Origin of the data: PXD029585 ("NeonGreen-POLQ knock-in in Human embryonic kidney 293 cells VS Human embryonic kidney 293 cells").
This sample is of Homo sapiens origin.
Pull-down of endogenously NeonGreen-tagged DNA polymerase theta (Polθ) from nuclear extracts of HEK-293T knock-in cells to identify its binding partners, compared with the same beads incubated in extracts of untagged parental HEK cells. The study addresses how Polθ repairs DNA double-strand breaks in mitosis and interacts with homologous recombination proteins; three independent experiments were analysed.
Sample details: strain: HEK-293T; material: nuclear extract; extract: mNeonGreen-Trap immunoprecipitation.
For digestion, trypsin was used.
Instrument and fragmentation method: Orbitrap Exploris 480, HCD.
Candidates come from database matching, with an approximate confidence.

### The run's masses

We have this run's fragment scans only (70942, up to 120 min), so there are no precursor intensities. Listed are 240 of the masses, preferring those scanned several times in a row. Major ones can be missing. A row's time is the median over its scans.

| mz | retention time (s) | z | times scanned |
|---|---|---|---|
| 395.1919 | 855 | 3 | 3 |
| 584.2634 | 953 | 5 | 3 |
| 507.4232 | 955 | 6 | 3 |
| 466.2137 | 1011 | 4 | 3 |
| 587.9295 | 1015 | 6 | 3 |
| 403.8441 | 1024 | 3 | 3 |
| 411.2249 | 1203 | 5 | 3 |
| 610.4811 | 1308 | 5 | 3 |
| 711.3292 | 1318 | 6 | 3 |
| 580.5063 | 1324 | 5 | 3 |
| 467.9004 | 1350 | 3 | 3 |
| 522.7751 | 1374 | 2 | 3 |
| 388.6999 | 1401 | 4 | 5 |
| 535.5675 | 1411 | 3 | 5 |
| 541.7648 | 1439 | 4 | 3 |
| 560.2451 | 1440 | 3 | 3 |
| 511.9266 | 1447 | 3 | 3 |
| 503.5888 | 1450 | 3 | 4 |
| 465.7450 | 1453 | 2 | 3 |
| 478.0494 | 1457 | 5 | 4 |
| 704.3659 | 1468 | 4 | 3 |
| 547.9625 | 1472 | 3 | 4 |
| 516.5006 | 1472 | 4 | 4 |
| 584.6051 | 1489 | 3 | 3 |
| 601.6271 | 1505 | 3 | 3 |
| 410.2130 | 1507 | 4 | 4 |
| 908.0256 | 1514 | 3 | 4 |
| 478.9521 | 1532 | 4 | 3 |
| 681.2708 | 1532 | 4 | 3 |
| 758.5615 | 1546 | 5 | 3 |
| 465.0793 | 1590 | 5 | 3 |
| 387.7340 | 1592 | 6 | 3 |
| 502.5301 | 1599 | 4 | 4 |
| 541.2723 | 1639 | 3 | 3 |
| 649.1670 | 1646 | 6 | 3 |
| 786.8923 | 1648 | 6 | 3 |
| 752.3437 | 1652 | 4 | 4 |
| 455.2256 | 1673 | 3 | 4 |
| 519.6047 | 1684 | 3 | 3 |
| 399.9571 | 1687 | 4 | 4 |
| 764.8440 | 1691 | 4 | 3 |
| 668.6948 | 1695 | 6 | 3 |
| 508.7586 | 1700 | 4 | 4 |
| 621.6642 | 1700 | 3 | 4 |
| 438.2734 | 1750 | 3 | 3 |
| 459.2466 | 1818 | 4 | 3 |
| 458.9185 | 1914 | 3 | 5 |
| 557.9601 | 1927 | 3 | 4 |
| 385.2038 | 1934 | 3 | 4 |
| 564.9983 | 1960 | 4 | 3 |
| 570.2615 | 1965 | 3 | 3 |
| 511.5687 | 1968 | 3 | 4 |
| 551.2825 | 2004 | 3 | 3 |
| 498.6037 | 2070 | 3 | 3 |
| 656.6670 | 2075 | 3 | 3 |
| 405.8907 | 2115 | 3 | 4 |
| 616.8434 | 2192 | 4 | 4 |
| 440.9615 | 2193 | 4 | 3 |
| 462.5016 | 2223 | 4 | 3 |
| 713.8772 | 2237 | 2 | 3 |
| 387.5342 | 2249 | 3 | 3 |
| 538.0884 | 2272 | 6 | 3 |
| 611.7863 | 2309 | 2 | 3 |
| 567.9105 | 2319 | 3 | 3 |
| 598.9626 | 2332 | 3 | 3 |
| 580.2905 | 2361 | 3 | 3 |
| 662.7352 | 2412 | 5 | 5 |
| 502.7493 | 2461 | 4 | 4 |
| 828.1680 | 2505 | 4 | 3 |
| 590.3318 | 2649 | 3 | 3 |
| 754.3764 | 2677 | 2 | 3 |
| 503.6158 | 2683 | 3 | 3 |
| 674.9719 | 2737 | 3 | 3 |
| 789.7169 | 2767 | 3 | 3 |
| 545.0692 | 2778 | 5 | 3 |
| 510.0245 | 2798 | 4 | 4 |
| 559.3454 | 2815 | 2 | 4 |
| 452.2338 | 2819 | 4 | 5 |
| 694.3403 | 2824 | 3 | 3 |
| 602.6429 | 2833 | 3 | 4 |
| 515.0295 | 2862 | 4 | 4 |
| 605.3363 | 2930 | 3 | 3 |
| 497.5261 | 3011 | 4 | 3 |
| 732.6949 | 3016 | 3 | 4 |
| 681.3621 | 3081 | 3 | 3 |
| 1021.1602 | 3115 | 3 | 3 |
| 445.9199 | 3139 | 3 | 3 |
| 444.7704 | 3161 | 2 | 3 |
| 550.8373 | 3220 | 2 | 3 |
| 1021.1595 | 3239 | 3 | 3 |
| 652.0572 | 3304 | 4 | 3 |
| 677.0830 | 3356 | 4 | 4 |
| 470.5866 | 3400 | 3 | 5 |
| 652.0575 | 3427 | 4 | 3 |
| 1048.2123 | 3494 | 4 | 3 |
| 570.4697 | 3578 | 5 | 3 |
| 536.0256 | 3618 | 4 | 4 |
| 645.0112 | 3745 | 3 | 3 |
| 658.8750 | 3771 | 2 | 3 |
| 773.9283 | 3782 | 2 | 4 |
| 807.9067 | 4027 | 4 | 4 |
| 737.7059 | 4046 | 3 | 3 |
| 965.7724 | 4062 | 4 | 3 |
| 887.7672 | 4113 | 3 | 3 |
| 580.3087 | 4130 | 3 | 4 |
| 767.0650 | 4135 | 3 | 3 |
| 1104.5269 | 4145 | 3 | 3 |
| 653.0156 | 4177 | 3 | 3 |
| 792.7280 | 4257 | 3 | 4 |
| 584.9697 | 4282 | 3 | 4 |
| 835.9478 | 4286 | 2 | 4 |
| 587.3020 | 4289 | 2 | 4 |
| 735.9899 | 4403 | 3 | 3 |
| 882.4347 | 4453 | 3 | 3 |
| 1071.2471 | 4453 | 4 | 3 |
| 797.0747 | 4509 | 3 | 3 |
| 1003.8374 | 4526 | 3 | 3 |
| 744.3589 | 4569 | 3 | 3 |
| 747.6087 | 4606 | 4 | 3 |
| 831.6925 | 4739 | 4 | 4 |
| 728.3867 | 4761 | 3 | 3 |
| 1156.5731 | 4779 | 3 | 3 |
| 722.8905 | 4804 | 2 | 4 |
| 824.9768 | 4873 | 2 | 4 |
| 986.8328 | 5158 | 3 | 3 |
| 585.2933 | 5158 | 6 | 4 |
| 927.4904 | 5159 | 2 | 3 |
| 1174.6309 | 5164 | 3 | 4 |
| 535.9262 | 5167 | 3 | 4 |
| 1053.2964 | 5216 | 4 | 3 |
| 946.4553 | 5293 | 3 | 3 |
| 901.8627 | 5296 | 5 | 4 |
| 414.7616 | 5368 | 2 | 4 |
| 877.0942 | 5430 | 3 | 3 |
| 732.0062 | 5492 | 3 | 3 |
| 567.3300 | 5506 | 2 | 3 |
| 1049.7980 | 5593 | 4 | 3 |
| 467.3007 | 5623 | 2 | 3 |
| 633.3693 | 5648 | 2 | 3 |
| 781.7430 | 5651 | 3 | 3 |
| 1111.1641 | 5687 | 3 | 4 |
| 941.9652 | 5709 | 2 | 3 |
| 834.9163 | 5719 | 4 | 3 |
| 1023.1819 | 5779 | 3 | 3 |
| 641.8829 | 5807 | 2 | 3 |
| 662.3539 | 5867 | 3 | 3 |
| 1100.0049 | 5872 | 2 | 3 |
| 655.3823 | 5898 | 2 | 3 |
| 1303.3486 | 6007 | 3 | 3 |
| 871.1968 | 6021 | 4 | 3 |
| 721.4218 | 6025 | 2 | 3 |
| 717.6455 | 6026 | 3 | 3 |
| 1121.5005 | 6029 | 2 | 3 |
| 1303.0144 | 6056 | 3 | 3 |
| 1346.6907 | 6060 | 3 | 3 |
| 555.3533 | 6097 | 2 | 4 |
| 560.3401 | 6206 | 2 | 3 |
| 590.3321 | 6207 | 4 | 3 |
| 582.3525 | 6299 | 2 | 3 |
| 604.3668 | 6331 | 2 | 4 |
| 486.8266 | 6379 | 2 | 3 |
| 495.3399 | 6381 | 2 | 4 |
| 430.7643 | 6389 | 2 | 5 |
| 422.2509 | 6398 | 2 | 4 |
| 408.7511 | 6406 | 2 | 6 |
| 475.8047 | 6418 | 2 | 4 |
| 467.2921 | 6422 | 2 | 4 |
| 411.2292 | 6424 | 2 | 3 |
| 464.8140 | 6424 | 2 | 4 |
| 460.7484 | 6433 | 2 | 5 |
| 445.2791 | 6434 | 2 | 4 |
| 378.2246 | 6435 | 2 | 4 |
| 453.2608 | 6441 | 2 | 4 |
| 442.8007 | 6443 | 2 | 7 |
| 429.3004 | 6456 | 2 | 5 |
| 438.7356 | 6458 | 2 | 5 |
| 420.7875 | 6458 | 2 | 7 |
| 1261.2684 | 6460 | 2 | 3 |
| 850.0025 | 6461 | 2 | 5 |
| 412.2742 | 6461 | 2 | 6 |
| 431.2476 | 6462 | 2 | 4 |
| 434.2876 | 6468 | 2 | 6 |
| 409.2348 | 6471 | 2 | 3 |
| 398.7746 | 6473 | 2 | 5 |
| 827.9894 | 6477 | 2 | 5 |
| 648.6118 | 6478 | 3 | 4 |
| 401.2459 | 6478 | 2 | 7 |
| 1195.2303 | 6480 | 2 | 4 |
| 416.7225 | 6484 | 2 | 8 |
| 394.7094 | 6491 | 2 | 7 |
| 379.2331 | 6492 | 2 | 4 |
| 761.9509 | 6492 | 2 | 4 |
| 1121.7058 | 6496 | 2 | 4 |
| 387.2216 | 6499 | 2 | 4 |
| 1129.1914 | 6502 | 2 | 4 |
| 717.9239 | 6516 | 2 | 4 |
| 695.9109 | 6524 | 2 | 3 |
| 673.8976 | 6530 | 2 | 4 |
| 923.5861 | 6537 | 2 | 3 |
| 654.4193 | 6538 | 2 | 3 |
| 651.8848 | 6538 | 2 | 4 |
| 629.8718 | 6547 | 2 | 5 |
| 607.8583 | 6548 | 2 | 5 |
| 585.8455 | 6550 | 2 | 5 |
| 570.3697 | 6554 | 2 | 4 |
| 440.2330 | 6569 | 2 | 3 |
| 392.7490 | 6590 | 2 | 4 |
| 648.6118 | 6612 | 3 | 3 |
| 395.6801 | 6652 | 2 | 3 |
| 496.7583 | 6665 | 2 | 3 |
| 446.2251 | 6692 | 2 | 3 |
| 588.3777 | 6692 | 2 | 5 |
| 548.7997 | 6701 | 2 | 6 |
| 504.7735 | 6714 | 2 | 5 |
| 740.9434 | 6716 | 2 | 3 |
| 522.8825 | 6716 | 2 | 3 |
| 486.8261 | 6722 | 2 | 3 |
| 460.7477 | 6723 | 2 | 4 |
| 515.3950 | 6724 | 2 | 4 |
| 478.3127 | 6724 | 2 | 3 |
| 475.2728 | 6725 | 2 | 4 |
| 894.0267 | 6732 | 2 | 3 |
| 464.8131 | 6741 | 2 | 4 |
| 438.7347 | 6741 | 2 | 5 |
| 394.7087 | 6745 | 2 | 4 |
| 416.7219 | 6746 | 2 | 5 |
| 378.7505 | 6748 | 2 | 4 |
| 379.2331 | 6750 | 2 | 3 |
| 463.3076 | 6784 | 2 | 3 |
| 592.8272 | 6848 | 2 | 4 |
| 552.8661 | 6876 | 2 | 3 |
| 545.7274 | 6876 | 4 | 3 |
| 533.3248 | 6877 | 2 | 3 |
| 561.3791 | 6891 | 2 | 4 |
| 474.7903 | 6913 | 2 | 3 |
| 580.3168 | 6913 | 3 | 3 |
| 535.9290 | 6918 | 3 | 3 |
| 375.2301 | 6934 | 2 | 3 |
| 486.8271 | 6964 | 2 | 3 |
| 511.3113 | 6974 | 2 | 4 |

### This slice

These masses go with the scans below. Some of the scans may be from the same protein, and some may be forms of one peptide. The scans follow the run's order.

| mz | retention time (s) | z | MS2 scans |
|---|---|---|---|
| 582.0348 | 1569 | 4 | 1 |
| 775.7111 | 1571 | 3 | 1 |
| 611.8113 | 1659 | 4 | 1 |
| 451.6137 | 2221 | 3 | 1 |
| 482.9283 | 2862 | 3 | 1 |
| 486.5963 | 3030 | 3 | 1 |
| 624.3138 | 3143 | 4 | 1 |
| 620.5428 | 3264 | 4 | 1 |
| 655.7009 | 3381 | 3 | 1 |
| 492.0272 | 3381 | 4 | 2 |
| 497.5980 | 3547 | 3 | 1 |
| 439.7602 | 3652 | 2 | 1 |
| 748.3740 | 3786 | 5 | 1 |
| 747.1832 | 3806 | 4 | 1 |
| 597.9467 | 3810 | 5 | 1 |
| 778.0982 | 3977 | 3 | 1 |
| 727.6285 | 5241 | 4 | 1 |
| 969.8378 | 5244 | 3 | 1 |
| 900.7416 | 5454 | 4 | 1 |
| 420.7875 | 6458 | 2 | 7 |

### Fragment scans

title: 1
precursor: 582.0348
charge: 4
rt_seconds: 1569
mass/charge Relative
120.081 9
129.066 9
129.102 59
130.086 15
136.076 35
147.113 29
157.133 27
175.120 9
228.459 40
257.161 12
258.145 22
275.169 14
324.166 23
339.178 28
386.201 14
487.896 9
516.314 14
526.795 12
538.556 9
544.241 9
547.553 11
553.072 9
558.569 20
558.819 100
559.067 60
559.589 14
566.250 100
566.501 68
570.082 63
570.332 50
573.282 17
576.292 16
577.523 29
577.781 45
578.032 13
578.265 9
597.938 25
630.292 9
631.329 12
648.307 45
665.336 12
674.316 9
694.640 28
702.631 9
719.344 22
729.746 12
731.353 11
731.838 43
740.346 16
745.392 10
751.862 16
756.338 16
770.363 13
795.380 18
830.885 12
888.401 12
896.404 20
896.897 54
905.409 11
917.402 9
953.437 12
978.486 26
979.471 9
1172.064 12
Sequence: QARPPDASAARGGEDTNDLQQK
Estimated confidence: 90%
Also possible: none
Protein: Protein Wiz (WIZ, O95785)
Peaks accounted for:
- y1-H2O, 129.10
- y1-NH3, 130.09
- y1, 147.11
- y2-H2O, 257.16
- y2-NH3, 258.15
- y2, 275.17
- b6-H2O^2, 324.17
- b3-NH3, 339.18
- y3-NH3, 386.20
- y4, 516.31
- precursor-H2O^4, 577.52
- precursor-NH3^4, 577.78
- precursor-NH3^4 isotope, 578.03
- y5, 631.33
- b6-NH3, 648.31
- b6, 665.34
- b14-NH3^2, 674.32
- b7-NH3, 719.34
- b15-H2O^2, 731.35
- b15-NH3^2, 731.84
- b15^2, 740.35
- y6, 745.39
- y14^2, 751.86
- y15^2, 795.38
- y16^2, 830.89
- y17^2, 888.40
- b18-H2O^2, 896.40
- b18-NH3^2, 896.90
- b18^2, 905.41
- b19-NH3^2, 953.44

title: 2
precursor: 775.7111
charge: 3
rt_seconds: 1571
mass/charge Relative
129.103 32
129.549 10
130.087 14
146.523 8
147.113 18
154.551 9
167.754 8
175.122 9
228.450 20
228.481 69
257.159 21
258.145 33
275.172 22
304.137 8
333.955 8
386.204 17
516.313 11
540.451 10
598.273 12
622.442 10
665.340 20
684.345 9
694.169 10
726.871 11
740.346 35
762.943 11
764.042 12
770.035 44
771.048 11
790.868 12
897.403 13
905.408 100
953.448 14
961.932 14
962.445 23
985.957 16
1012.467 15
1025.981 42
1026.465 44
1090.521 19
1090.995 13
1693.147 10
Same neutral mass as scan 1, in a different charge state and at about the same time. Shared peaks include that scan's b6, b15^2, b18^2, y1, y2 and y4.
Sequence: QARPPDASAARGGEDTNDLQQK
Estimated confidence: 90%
Also possible: none
Protein: Protein Wiz (WIZ, O95785)
Peaks accounted for:
- y1-H2O, 129.10
- y1-NH3, 130.09
- y1, 147.11
- y2-H2O, 257.16
- y2-NH3, 258.15
- y2, 275.17
- y3-NH3, 386.20
- y4, 516.31
- b6, 665.34
- b15^2, 740.35
- precursor-NH3^3, 770.04
- b16^2, 790.87
- b18^2, 905.41
- b19-NH3^2, 953.45
- b19^2, 961.93
- b20^2, 1025.98
- y9, 1090.52

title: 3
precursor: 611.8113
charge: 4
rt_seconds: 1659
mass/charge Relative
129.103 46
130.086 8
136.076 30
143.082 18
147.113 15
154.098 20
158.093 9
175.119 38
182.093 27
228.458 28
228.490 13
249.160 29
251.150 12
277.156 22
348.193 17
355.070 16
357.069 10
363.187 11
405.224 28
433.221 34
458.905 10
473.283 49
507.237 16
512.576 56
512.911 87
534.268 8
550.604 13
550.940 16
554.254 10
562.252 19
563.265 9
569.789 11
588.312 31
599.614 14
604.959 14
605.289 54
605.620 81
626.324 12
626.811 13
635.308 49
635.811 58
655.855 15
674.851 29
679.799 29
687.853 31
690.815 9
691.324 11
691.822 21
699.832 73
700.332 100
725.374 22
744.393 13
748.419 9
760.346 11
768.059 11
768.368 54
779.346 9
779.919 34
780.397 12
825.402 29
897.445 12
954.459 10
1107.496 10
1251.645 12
Sequence: AADGGERPLAASPPGTVKAEEHQR
Estimated confidence: 60%
Also possible: none
Protein: Protein Wiz (WIZ, O95785), if the peptide is right
Peaks accounted for:
- b2, 143.08
- y1-NH3, 158.09
- y1, 175.12
- y11^2, 626.32
- y12^2, 674.85
- y22^3, 768.06
- y15-H2O^2, 780.40
- y7, 897.45
- y11, 1251.65

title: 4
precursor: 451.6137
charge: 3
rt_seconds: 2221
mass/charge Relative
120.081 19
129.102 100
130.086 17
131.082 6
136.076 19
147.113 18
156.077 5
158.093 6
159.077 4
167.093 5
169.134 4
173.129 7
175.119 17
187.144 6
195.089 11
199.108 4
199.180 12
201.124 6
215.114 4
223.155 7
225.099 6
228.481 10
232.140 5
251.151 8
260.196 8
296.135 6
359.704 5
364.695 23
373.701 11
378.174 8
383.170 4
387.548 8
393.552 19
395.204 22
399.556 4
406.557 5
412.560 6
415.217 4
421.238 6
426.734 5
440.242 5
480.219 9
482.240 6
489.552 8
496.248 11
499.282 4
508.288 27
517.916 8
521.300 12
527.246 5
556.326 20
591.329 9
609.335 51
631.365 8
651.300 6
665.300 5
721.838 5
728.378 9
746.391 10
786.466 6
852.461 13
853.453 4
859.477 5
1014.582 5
Sequence: LKPEQIRVEIK
Estimated confidence: 90%
Also possible: none
Protein: Protein Wiz (WIZ, O95785)
Peaks accounted for:
- y1-H2O, 129.10
- y1-NH3, 130.09
- y1, 147.11
- y2, 260.20
- y8-NH3^2, 499.28
- y9^2, 556.33
- y8, 1014.58
Another precursor seems to contribute: TGHSLLHTLYGR, 3+, precursor 452.25. Ions: b2 159.08, y1 175.12, y2 232.14, b3 296.14, b4 383.17, y3 395.20, b5 496.25, y4 508.29, b6 609.34, b7 746.39, y7 859.48

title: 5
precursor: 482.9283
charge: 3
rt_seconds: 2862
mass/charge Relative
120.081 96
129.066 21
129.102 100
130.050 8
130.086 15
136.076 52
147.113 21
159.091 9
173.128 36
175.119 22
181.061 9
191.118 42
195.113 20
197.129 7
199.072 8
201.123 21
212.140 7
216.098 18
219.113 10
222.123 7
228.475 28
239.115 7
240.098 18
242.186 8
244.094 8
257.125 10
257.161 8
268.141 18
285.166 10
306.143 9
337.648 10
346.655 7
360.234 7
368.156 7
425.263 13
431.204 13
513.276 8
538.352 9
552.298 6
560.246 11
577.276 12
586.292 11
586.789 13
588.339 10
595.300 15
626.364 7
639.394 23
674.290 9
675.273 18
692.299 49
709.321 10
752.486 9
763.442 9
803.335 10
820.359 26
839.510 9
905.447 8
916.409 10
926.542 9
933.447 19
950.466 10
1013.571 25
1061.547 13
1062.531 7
Sequence: AFSQSSSLTIHIR
Estimated confidence: 99%
Also possible: none
Protein: Zinc finger protein 569 (ZNF569, Q5MCW4)
Peaks accounted for:
- imm(F), 120.08
- y1, 175.12
- a2, 191.12
- b2, 219.11
- b3, 306.14
- y3, 425.26
- y4, 538.35
- y5, 639.39
- y6, 752.49
- y7, 839.51
- y8, 926.54
- y9, 1013.57

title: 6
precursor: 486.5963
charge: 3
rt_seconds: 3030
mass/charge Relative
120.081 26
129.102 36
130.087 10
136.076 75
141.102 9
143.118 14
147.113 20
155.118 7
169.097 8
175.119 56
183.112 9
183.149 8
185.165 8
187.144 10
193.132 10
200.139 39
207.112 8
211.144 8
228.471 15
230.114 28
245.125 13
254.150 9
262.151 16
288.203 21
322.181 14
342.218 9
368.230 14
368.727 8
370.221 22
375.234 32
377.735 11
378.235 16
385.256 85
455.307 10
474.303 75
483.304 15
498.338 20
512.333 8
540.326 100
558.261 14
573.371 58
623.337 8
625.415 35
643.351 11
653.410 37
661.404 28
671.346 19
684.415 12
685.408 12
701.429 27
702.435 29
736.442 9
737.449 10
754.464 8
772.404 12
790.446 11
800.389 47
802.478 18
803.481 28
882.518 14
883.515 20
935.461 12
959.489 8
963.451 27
Sequence: NISAINFHSVVEK
Estimated confidence: 60%
Also possible: none
Protein: Protein TASOR (TASOR, Q9UK61), if the peptide is right
Peaks accounted for:
- imm(F), 120.08
- y1-H2O, 129.10
- y1-NH3, 130.09
- y1, 147.11
- a2, 200.14
- y8, 959.49
Another precursor seems to contribute: RAAAIGITQVVISR, 3+, precursor 485.63. Ions: y1 175.12, y2 262.15, b4 370.22, y3 375.23, y4 474.30, b5 483.30, b6 540.33, y5 573.37, b7 653.41, y6 701.43, y7 802.48, b9 882.52

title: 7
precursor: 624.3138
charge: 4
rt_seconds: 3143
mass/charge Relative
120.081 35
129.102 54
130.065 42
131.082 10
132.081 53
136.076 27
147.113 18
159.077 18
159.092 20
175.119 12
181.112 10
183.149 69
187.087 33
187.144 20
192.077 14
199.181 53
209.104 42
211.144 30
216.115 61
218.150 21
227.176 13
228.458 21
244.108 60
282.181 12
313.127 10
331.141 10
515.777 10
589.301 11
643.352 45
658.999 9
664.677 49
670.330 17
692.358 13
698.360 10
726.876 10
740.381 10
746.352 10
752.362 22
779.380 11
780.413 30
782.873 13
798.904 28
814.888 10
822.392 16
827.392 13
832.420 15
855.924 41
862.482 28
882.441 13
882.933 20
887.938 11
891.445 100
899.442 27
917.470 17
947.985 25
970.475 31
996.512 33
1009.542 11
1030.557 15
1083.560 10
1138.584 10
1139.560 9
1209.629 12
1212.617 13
Sequence: REMLPGALHGELHPSEGPWGAPR
Estimated confidence: 55%
Also possible: none
Protein: Protein Wiz (WIZ, O95785), if the peptide is right
Peaks accounted for:
- imm(W), 159.09
- y1, 175.12
- y7, 740.38

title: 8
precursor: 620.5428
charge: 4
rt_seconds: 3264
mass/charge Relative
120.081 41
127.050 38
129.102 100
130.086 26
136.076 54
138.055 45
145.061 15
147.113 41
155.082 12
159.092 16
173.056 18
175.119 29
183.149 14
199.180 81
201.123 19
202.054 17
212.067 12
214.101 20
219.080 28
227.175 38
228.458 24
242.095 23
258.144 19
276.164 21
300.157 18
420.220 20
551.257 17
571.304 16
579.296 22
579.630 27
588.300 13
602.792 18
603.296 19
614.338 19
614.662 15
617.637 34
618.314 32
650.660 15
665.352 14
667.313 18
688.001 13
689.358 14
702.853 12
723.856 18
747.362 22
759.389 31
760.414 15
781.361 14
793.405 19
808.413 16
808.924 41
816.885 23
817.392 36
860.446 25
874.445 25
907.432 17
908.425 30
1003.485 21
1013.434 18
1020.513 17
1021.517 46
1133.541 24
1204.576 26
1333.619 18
Sequence: GDNNEVDDRGLYKEGQNWLEK
Estimated confidence: 90%
Also possible: none
Protein: Signal peptidase complex catalytic subunit SEC11C (SEC11C, Q9BY50)
Peaks accounted for:
- y1-H2O, 129.10
- y1-NH3, 130.09
- imm(Y), 136.08
- a2, 145.06
- y1, 147.11
- imm(W), 159.09
- b2, 173.06
- y2-H2O, 258.14
- y14^3, 579.30
- y14^3 isotope, 579.63
- y15^3, 617.64
- y16^3, 650.66
- y5, 689.36
- y7, 874.45
- y8, 1003.49
Another precursor seems to contribute: AM[Oxidation]LDQLMGTSR, 2+, precursor 619.80. Ions: y1 175.12, b2 219.08, y4 420.22, y5 551.26, y8 907.43, y9 1020.51

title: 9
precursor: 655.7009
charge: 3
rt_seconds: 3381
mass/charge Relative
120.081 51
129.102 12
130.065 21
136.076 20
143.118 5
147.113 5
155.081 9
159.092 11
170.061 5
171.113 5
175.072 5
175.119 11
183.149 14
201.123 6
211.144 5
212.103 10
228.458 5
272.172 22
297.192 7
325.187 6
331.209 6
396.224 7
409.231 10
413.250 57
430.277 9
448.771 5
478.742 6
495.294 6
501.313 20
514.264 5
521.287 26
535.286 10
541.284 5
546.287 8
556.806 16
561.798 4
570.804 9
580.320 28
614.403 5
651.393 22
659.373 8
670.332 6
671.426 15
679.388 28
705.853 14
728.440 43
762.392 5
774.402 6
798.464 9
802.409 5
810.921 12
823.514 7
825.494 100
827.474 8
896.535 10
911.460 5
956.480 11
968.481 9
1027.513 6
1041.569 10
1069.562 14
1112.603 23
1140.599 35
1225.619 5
Sequence: DSDKRPSLGLAPGGLAVVGR
Estimated confidence: 99%
Also possible: none
Protein: Protein Wiz (WIZ, O95785)
Peaks accounted for:
- int LG-CO, 143.12
- int PG, 155.08
- int LG, 171.11
- a2, 175.07
- y1, 175.12
- int SL, 201.12
- int PGG, 212.10
- int PGGL, 325.19
- y3, 331.21
- int PGGLA, 396.22
- y9^2, 413.25
- y4, 430.28
- y10^2, 448.77
- b9^2, 478.74
- int PGGLAV, 495.29
- y5, 501.31
- b10^2, 535.29
- b11-H2O^2, 561.80
- b11^2, 570.80
- y6, 614.40
- y7, 671.43
- y8, 728.44
- y9, 825.49
- y10, 896.54
- b9, 956.48
- a10, 1041.57
- b10, 1069.56
- a11, 1112.60
- b11, 1140.60

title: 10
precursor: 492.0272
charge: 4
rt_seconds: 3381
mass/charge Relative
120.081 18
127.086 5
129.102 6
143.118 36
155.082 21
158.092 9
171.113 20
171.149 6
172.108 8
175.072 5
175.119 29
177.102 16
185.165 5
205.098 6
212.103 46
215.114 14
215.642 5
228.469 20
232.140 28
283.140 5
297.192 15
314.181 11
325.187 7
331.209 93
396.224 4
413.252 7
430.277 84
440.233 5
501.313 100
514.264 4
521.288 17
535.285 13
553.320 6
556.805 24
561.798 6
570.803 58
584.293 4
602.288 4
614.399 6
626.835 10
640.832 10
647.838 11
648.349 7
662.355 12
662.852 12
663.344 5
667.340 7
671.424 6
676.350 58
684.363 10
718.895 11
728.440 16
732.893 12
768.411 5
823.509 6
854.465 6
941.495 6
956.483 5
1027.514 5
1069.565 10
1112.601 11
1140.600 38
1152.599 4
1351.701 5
The same neutral mass as scan 9, at another charge and at about the same time. The peaks in common include that scan's y1, y3, y4, y5, y6, y7, y8 and y9^2.
Sequence: DSDKRPSLGLAPGGLAVVGR
Estimated confidence: 99%
Also possible: none
Protein: Protein Wiz (WIZ, O95785)
Peaks accounted for:
- int PG-CO, 127.09
- int LG-CO, 143.12
- int PG, 155.08
- y1-NH3, 158.09
- int LG, 171.11
- a2, 175.07
- y1, 175.12
- int PGG, 212.10
- y2-NH3, 215.11
- y4^2, 215.64
- y2, 232.14
- int APGG, 283.14
- y3-NH3, 314.18
- int PGGL, 325.19
- y3, 331.21
- int PGGLA, 396.22
- y9^2, 413.25
- y4, 430.28
- y5, 501.31
- b10^2, 535.29
- b11-H2O^2, 561.80
- b11^2, 570.80
- b5, 602.29
- y6, 614.40
- b13^2, 647.84
- b14-H2O^2, 667.34
- y7, 671.42
- b14^2, 676.35
- y8, 728.44
- b15^2, 732.89
- b16^2, 768.41
- b9, 956.48
- b10, 1069.57
- a11, 1112.60
- b11, 1140.60
- b14, 1351.70

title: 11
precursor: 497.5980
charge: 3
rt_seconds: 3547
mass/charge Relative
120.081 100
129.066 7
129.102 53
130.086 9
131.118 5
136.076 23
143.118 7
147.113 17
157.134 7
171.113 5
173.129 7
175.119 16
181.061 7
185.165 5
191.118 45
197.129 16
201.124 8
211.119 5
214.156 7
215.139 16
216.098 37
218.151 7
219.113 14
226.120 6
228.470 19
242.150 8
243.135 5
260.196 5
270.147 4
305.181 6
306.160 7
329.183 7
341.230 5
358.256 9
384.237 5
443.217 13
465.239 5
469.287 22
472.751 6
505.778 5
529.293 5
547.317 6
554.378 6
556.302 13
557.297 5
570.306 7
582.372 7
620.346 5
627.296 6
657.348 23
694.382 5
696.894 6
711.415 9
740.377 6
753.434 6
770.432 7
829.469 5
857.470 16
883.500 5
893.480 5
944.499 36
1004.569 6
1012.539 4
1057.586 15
Sequence: AFSQISSLTLHMR
Estimated confidence: 99%
Also possible: none
Protein: Zinc finger protein 569 (ZNF569, Q5MCW4)
Peaks accounted for:
- imm(F), 120.08
- int IS-CO, 173.13
- y1, 175.12
- a2, 191.12
- int LT-H2O, 197.13
- int IS, 201.12
- int QI-CO, 214.16
- int LT, 215.14
- int SQ, 216.10
- b2, 219.11
- int QI, 242.15
- y4-NH3^2, 270.15
- y2, 306.16
- y5^2, 329.18
- y3, 443.22
- y8^2, 472.75
- y9^2, 529.29
- y4, 556.30
- y5, 657.35
- y6, 770.43
- y7, 857.47
- y8, 944.50
- y9, 1057.59

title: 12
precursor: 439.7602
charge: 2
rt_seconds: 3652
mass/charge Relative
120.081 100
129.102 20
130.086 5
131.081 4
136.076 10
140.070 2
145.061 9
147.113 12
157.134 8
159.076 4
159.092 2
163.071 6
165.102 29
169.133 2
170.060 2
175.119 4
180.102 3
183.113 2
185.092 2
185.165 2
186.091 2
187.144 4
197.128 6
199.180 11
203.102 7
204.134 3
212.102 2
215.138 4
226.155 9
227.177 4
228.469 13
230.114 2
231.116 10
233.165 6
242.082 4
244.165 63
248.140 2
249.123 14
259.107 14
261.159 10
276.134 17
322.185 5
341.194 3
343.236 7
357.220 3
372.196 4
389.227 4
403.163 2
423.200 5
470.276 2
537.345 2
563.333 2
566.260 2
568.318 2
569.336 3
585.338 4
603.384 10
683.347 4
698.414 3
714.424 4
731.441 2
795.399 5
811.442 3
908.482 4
Sequence: FQFIVPK
Estimated confidence: 99%
Also possible: none
Protein: Protein ABHD18 (ABHD18, Q0P651)
Peaks accounted for:
- imm(F), 120.08
- y1-H2O, 129.10
- y1-NH3, 130.09
- y1, 147.11
- int VP-CO, 169.13
- int VP, 197.13
- y2-H2O, 226.16
- int FI-CO, 233.17
- y2, 244.17
- a2, 248.14
- b2-NH3, 259.11
- int FI, 261.16
- b2, 276.13
- y3, 343.24
- b3, 423.20
- y5, 603.38
- y6-NH3, 714.42
- y6, 731.44
Another precursor seems to contribute: ITELM[Oxidation]QVLKDLNHGK, 4+, precursor 439.49. Ions: y2 204.13, b2 215.14, y3 341.19, y5 568.32, y6 683.35, y7 811.44

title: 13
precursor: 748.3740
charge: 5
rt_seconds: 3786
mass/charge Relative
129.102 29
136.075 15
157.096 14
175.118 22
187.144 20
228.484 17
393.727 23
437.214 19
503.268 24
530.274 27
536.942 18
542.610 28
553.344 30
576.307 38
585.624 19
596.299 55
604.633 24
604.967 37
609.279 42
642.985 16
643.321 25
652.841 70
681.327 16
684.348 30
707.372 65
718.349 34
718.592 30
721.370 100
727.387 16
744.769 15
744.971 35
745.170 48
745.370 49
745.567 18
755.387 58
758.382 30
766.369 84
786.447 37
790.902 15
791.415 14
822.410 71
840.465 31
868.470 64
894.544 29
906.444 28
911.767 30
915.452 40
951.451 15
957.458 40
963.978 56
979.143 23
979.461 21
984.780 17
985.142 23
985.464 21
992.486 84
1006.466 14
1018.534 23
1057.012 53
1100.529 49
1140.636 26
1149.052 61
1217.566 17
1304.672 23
Sequence: REMLPGALHGELHPSEGPWGAPREDMTPLNLSSR
Estimated confidence: 99%
Also possible: none
Protein: Protein Wiz (WIZ, O95785)
Peaks accounted for:
- y1, 175.12
- y7^2, 393.73
- int LHGE, 437.21
- b9^2, 503.27
- b4, 530.27
- b15^3, 542.61
- y5, 576.31
- b16^3, 585.62
- b11^2, 596.30
- b17^3, 604.63
- b17^3 isotope, 604.97
- y17^3, 642.99
- y17^3 isotope, 643.32
- b12^2, 652.84
- b6, 684.35
- b13^2, 721.37
- a7, 727.39
- precursor-H2O^5, 744.77
- precursor-NH3^5, 744.97
- precursor-NH3^5 isotope, 745.17
- precursor-NH3^5 2nd isotope, 745.37
- precursor-NH3^5 3rd isotope, 745.57
- b7, 755.39
- y13^2, 758.38
- y21^3, 766.37
- y7, 786.45
- y15^2, 822.41
- b8, 868.47
- b17^2, 906.44
- y25^3, 911.77
- y16^2, 915.45
- y26^3, 957.46
- y17^2, 963.98
- y18^2, 992.49
- y9, 1018.53
- y19^2, 1057.01
- y20^2, 1100.53
- y21^2, 1149.05
- b12, 1304.67

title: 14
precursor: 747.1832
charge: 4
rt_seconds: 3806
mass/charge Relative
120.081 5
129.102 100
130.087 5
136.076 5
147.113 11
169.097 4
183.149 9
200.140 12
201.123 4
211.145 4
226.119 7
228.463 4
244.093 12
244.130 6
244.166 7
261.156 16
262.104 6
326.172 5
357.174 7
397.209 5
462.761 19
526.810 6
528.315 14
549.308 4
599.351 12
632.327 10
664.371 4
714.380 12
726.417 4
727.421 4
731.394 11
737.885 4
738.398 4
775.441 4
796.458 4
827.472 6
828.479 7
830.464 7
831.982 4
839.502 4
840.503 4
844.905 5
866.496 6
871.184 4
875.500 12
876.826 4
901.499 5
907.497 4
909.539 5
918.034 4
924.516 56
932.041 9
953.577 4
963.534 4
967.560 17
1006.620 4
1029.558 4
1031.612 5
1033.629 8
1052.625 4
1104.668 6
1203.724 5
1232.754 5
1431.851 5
Sequence: SSSLKEVVAGAPRPGLLSLAKPLDAPAVNK
Estimated confidence: 99%
Also possible: none
Protein: Protein Wiz (WIZ, O95785)
Peaks accounted for:
- y1-H2O, 129.10
- y1-NH3, 130.09
- y1, 147.11
- int AP, 169.10
- int PL-CO, 183.15
- int AK, 200.14
- int SL, 201.12
- int PL, 211.15
- int GAP, 226.12
- b3-H2O, 244.09
- y2-NH3, 244.13
- y2, 261.16
- b3, 262.10
- int PLD, 326.17
- b4-H2O, 357.17
- int PLDA, 397.21
- y9^2, 462.76
- y10^2, 526.81
- y5, 528.32
- y6, 599.35
- b6, 632.33
- y7, 714.38
- b7, 731.39
- b16^2, 775.44
- b24^3, 796.46
- y8, 827.47
- y25^3, 828.48
- b8, 830.46
- b17^2, 831.98
- b18-H2O^2, 866.50
- y26^3, 871.18
- b18^2, 875.50
- b9, 901.50
- y9-NH3, 907.50
- y9, 924.52
- b19^2, 932.04
- b20^2, 967.56
- b11, 1029.56
- b21^2, 1031.61

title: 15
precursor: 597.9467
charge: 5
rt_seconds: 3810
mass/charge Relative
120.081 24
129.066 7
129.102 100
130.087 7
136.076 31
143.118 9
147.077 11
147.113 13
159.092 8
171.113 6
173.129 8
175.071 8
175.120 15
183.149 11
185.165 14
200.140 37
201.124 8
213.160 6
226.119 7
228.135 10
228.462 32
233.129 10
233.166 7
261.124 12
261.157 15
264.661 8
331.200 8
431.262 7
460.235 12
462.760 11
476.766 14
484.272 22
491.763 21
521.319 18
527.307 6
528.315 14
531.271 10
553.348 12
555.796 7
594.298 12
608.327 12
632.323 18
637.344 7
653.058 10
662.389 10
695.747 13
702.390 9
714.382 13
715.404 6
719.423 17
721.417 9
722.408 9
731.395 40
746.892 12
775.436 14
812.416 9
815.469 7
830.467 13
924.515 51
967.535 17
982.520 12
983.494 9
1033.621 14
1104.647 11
Same neutral mass as scan 14, in a different charge state and at about the same time. Shared peaks include that scan's b8, b16^2, y1, y2, y5, y7, y9 and y9^2.
Sequence: SSSLKEVVAGAPRPGLLSLAKPLDAPAVNK
Estimated confidence: 90%
Also possible: none
Protein: Protein Wiz (WIZ, O95785)
Peaks accounted for:
- y1-H2O, 129.10
- y1-NH3, 130.09
- a2, 147.08
- y1, 147.11
- b2, 175.07
- int GAP, 226.12
- int VAG, 228.14
- y2, 261.16
- y5^2, 264.66
- y4, 431.26
- y9^2, 462.76
- int PRPGL, 521.32
- y5, 528.32
- b6, 632.32
- y19^3, 653.06
- y13^2, 662.39
- y21^3, 695.75
- y7, 714.38
- y22^3, 719.42
- b7, 731.40
- b16^2, 775.44
- b8, 830.47
- y9, 924.52

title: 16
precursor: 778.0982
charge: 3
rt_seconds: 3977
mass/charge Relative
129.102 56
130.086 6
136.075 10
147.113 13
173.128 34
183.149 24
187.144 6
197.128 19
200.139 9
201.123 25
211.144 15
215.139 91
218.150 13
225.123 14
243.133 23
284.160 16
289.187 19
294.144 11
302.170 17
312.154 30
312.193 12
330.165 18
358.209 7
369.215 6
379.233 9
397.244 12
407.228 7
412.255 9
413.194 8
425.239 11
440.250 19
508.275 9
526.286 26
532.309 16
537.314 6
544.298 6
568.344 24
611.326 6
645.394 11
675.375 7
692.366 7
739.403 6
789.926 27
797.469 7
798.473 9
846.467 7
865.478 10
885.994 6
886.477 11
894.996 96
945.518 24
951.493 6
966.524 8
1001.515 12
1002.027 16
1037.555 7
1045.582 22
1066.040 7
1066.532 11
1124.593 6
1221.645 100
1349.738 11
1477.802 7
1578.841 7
Sequence: ELSLTPITGAKPSATGYLGSVAAK
Estimated confidence: 99%
Also possible: none
Protein: Protein Wiz (WIZ, O95785)
Peaks accounted for:
- y1-H2O, 129.10
- y1-NH3, 130.09
- imm(Y), 136.08
- y1, 147.11
- int PI-CO, 183.15
- y2-H2O, 200.14
- y2-NH3, 201.12
- int PI, 211.14
- a2, 215.14
- y2, 218.15
- b2-H2O, 225.12
- b2, 243.13
- y3, 289.19
- a3, 302.17
- b3-H2O, 312.15
- int LTP, 312.19
- b3, 330.17
- int TGAK, 358.21
- int PITG, 369.22
- b4-H2O, 425.24
- int PITGA, 440.25
- b5-H2O, 526.29
- y6, 532.31
- b5, 544.30
- int PITGAK, 568.34
- y13^2, 611.33
- y7, 645.39
- y14^2, 675.38
- y16^2, 739.40
- y17^2, 789.93
- y18^2, 846.47
- y9, 865.48
- y19-H2O^2, 885.99
- y19-NH3^2, 886.48
- y19^2, 895.00
- y20^2, 945.52
- y10, 966.52
- y11, 1037.56
- y22^2, 1045.58
- y12, 1124.59
- y13, 1221.65
- y14, 1349.74
- y16, 1477.80
- y17, 1578.84

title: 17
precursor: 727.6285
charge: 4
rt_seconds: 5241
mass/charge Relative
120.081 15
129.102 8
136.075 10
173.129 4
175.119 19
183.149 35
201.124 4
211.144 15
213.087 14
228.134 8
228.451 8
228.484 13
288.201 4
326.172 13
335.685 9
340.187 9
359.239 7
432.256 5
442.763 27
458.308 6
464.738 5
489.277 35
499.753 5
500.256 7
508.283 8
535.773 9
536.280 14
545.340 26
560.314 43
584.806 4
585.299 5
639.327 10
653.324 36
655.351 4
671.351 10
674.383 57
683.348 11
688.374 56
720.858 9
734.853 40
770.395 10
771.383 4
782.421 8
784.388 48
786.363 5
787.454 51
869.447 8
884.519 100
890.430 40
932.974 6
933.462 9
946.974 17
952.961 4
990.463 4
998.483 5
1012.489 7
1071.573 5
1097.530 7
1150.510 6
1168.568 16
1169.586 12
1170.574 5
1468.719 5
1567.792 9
Sequence: ILDGHFVSPMAHYVPDIMPIESVIAR
Estimated confidence: 99%
Also possible: none
Protein: Protein ABHD18 (ABHD18, Q0P651)
Peaks accounted for:
- imm(F), 120.08
- imm(Y), 136.08
- y1, 175.12
- int PI-CO, 183.15
- int PI, 211.14
- int PD, 213.09
- int PDI, 326.17
- int PIE, 340.19
- y3, 359.24
- y8^2, 442.76
- y4, 458.31
- y9^2, 508.28
- b5, 536.28
- y5, 545.34
- b12^2, 653.32
- a6, 655.35
- y6, 674.38
- b6, 683.35
- b13^2, 734.85
- b7, 782.42
- b14^2, 784.39
- y7, 787.45
- b8, 869.45
- y8, 884.52
- b16^2, 890.43
- b17^2, 946.97
- b18^2, 1012.49
- b10, 1097.53
- b11, 1168.57
- b13, 1468.72
- b14, 1567.79

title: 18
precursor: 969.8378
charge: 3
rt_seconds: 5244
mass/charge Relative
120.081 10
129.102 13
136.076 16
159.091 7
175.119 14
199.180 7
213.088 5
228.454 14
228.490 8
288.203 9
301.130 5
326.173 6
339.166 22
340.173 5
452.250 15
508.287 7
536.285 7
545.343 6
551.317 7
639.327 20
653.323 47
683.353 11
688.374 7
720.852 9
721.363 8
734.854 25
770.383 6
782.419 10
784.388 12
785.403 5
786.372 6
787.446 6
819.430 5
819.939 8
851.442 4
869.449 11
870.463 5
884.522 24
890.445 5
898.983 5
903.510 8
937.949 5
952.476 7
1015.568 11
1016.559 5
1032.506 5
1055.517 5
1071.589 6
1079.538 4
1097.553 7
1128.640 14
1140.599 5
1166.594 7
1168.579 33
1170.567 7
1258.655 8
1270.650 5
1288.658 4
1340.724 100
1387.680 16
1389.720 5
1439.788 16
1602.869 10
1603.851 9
Same neutral mass as scan 17, at another charge and at about the same time. The peaks in common include scan 17's b12^2, b13^2, b14^2, b16^2, y1, y5, y8 and y9^2.
Sequence: ILDGHFVSPMAHYVPDIMPIESVIAR
Estimated confidence: 99%
Also possible: none
Protein: Protein ABHD18 (ABHD18, Q0P651)
Peaks accounted for:
- imm(F), 120.08
- imm(Y), 136.08
- y1, 175.12
- a2, 199.18
- int PD, 213.09
- int HY, 301.13
- int PDI, 326.17
- y9^2, 508.29
- b5, 536.29
- y5, 545.34
- b12^2, 653.32
- b6, 683.35
- b13^2, 734.85
- b7, 782.42
- b14^2, 784.39
- b8-H2O, 851.44
- b8, 869.45
- y15^2, 870.46
- y8, 884.52
- b16^2, 890.45
- b17-H2O^2, 937.95
- y9, 1015.57
- b10-H2O, 1079.54
- b10, 1097.55
- y10, 1128.64
- b11, 1168.58
- y12, 1340.72
- y13, 1439.79
- y14, 1602.87

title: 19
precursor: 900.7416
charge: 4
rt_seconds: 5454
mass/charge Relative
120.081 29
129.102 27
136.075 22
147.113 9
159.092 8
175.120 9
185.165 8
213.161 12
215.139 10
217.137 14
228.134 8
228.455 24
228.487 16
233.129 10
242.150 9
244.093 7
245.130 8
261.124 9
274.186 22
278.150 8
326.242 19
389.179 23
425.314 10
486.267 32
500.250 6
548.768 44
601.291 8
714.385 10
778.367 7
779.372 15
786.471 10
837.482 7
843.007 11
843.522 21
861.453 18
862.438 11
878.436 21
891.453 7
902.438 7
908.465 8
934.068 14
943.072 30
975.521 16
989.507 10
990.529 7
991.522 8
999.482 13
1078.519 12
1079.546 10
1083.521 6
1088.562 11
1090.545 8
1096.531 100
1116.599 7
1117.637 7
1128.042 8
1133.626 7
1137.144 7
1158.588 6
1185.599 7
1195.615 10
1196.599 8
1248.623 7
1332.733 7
Sequence: LVLVKPLGDRGYLFLLSPYQMVPPYEYQTAK via the M+1 peak
Estimated confidence: 90%
Also possible: none
Protein: Protein TASOR (TASOR, Q9UK61)
Peaks accounted for:
- imm(F), 120.08
- y1-H2O, 129.10
- imm(Y), 136.08
- y1, 147.11
- a2, 185.17
- b2, 213.16
- int PY-CO, 233.13
- int PY, 261.12
- b3, 326.24
- b4, 425.31
- y8^2, 500.25
- y9^2, 548.77
- b14^2, 786.47
- b15^2, 843.01
- y7, 902.44
- b17-H2O^2, 934.07
- b17^2, 943.07
- y8, 999.48
- y9-H2O, 1078.52
- y18-NH3^2, 1079.55
- y9, 1096.53
- b20^2, 1137.14
- y10, 1195.62

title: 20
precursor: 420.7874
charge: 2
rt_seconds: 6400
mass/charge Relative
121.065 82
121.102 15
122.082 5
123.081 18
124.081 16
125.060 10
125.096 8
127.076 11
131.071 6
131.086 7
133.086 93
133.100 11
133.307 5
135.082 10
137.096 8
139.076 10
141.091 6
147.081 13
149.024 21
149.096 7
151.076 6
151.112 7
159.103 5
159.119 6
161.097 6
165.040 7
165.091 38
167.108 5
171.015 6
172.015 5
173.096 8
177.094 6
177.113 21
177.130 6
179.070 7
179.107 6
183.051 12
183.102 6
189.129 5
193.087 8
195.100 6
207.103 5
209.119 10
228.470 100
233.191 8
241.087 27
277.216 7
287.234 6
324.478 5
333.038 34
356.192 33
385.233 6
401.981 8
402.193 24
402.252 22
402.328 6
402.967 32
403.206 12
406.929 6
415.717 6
Sequence: VIILVAGR
Estimated confidence: 40%
Also possible: none
Protein: Isoform 3 of Gamma-secretase subunit APH-1A (APH1A, Q96BI3-3), if the peptide is right
Peaks accounted for:
- y4, 402.25

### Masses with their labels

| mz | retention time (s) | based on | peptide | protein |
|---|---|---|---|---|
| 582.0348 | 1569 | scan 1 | QARPPDASAARGGEDTNDLQQK | WIZ |
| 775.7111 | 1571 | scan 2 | QARPPDASAARGGEDTNDLQQK | WIZ |
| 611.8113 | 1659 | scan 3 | AADGGERPLAASPPGTVKAEEHQR (uncertain) | WIZ, if the peptide is right |
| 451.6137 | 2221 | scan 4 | LKPEQIRVEIK | WIZ |
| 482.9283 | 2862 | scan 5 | AFSQSSSLTIHIR | ZNF569 |
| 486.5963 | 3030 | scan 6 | NISAINFHSVVEK (uncertain) | TASOR, if the peptide is right |
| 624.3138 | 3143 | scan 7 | REMLPGALHGELHPSEGPWGAPR (uncertain) | WIZ, if the peptide is right |
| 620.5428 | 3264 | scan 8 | GDNNEVDDRGLYKEGQNWLEK | SEC11C |
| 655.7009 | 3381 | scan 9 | DSDKRPSLGLAPGGLAVVGR | WIZ |
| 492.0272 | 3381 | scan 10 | DSDKRPSLGLAPGGLAVVGR | WIZ |
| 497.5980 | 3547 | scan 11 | AFSQISSLTLHMR | ZNF569 |
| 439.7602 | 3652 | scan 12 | FQFIVPK | ABHD18 |
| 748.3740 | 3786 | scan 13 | REMLPGALHGELHPSEGPWGAPREDMTPLNLSSR | WIZ |
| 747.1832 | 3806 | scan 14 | SSSLKEVVAGAPRPGLLSLAKPLDAPAVNK | WIZ |
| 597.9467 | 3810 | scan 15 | SSSLKEVVAGAPRPGLLSLAKPLDAPAVNK | WIZ |
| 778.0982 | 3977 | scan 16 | ELSLTPITGAKPSATGYLGSVAAK | WIZ |
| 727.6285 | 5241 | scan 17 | ILDGHFVSPMAHYVPDIMPIESVIAR | ABHD18 |
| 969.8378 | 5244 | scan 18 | ILDGHFVSPMAHYVPDIMPIESVIAR | ABHD18 |
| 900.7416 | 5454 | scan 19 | LVLVKPLGDRGYLFLLSPYQMVPPYEYQTAK via the M+1 peak | TASOR |
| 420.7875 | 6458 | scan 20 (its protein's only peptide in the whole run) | VIILVAGR (only a guess) | APH1A, if the peptide is right (rests on one peptide) |

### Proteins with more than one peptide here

- Scans 1, 2, 4, 9, 10, 13, 14, 15 and 16: 6 peptides of Protein Wiz (WIZ, O95785). These scans cover residues 935-964, 1176-1220, 1333-1356, 1474-1493 and 1539-1560 of its 1651 residues. Scans 3 and 7 may belong here too.
- Scans 5 and 11: 2 peptides of Zinc finger protein 569 (ZNF569, Q5MCW4). These scans cover residues 614-626 and 642-654 of its 686 residues.
- Scans 12, 17 and 18: 2 peptides of Protein ABHD18 (ABHD18, Q0P651). These scans cover residues 68-100 of its 414 residues.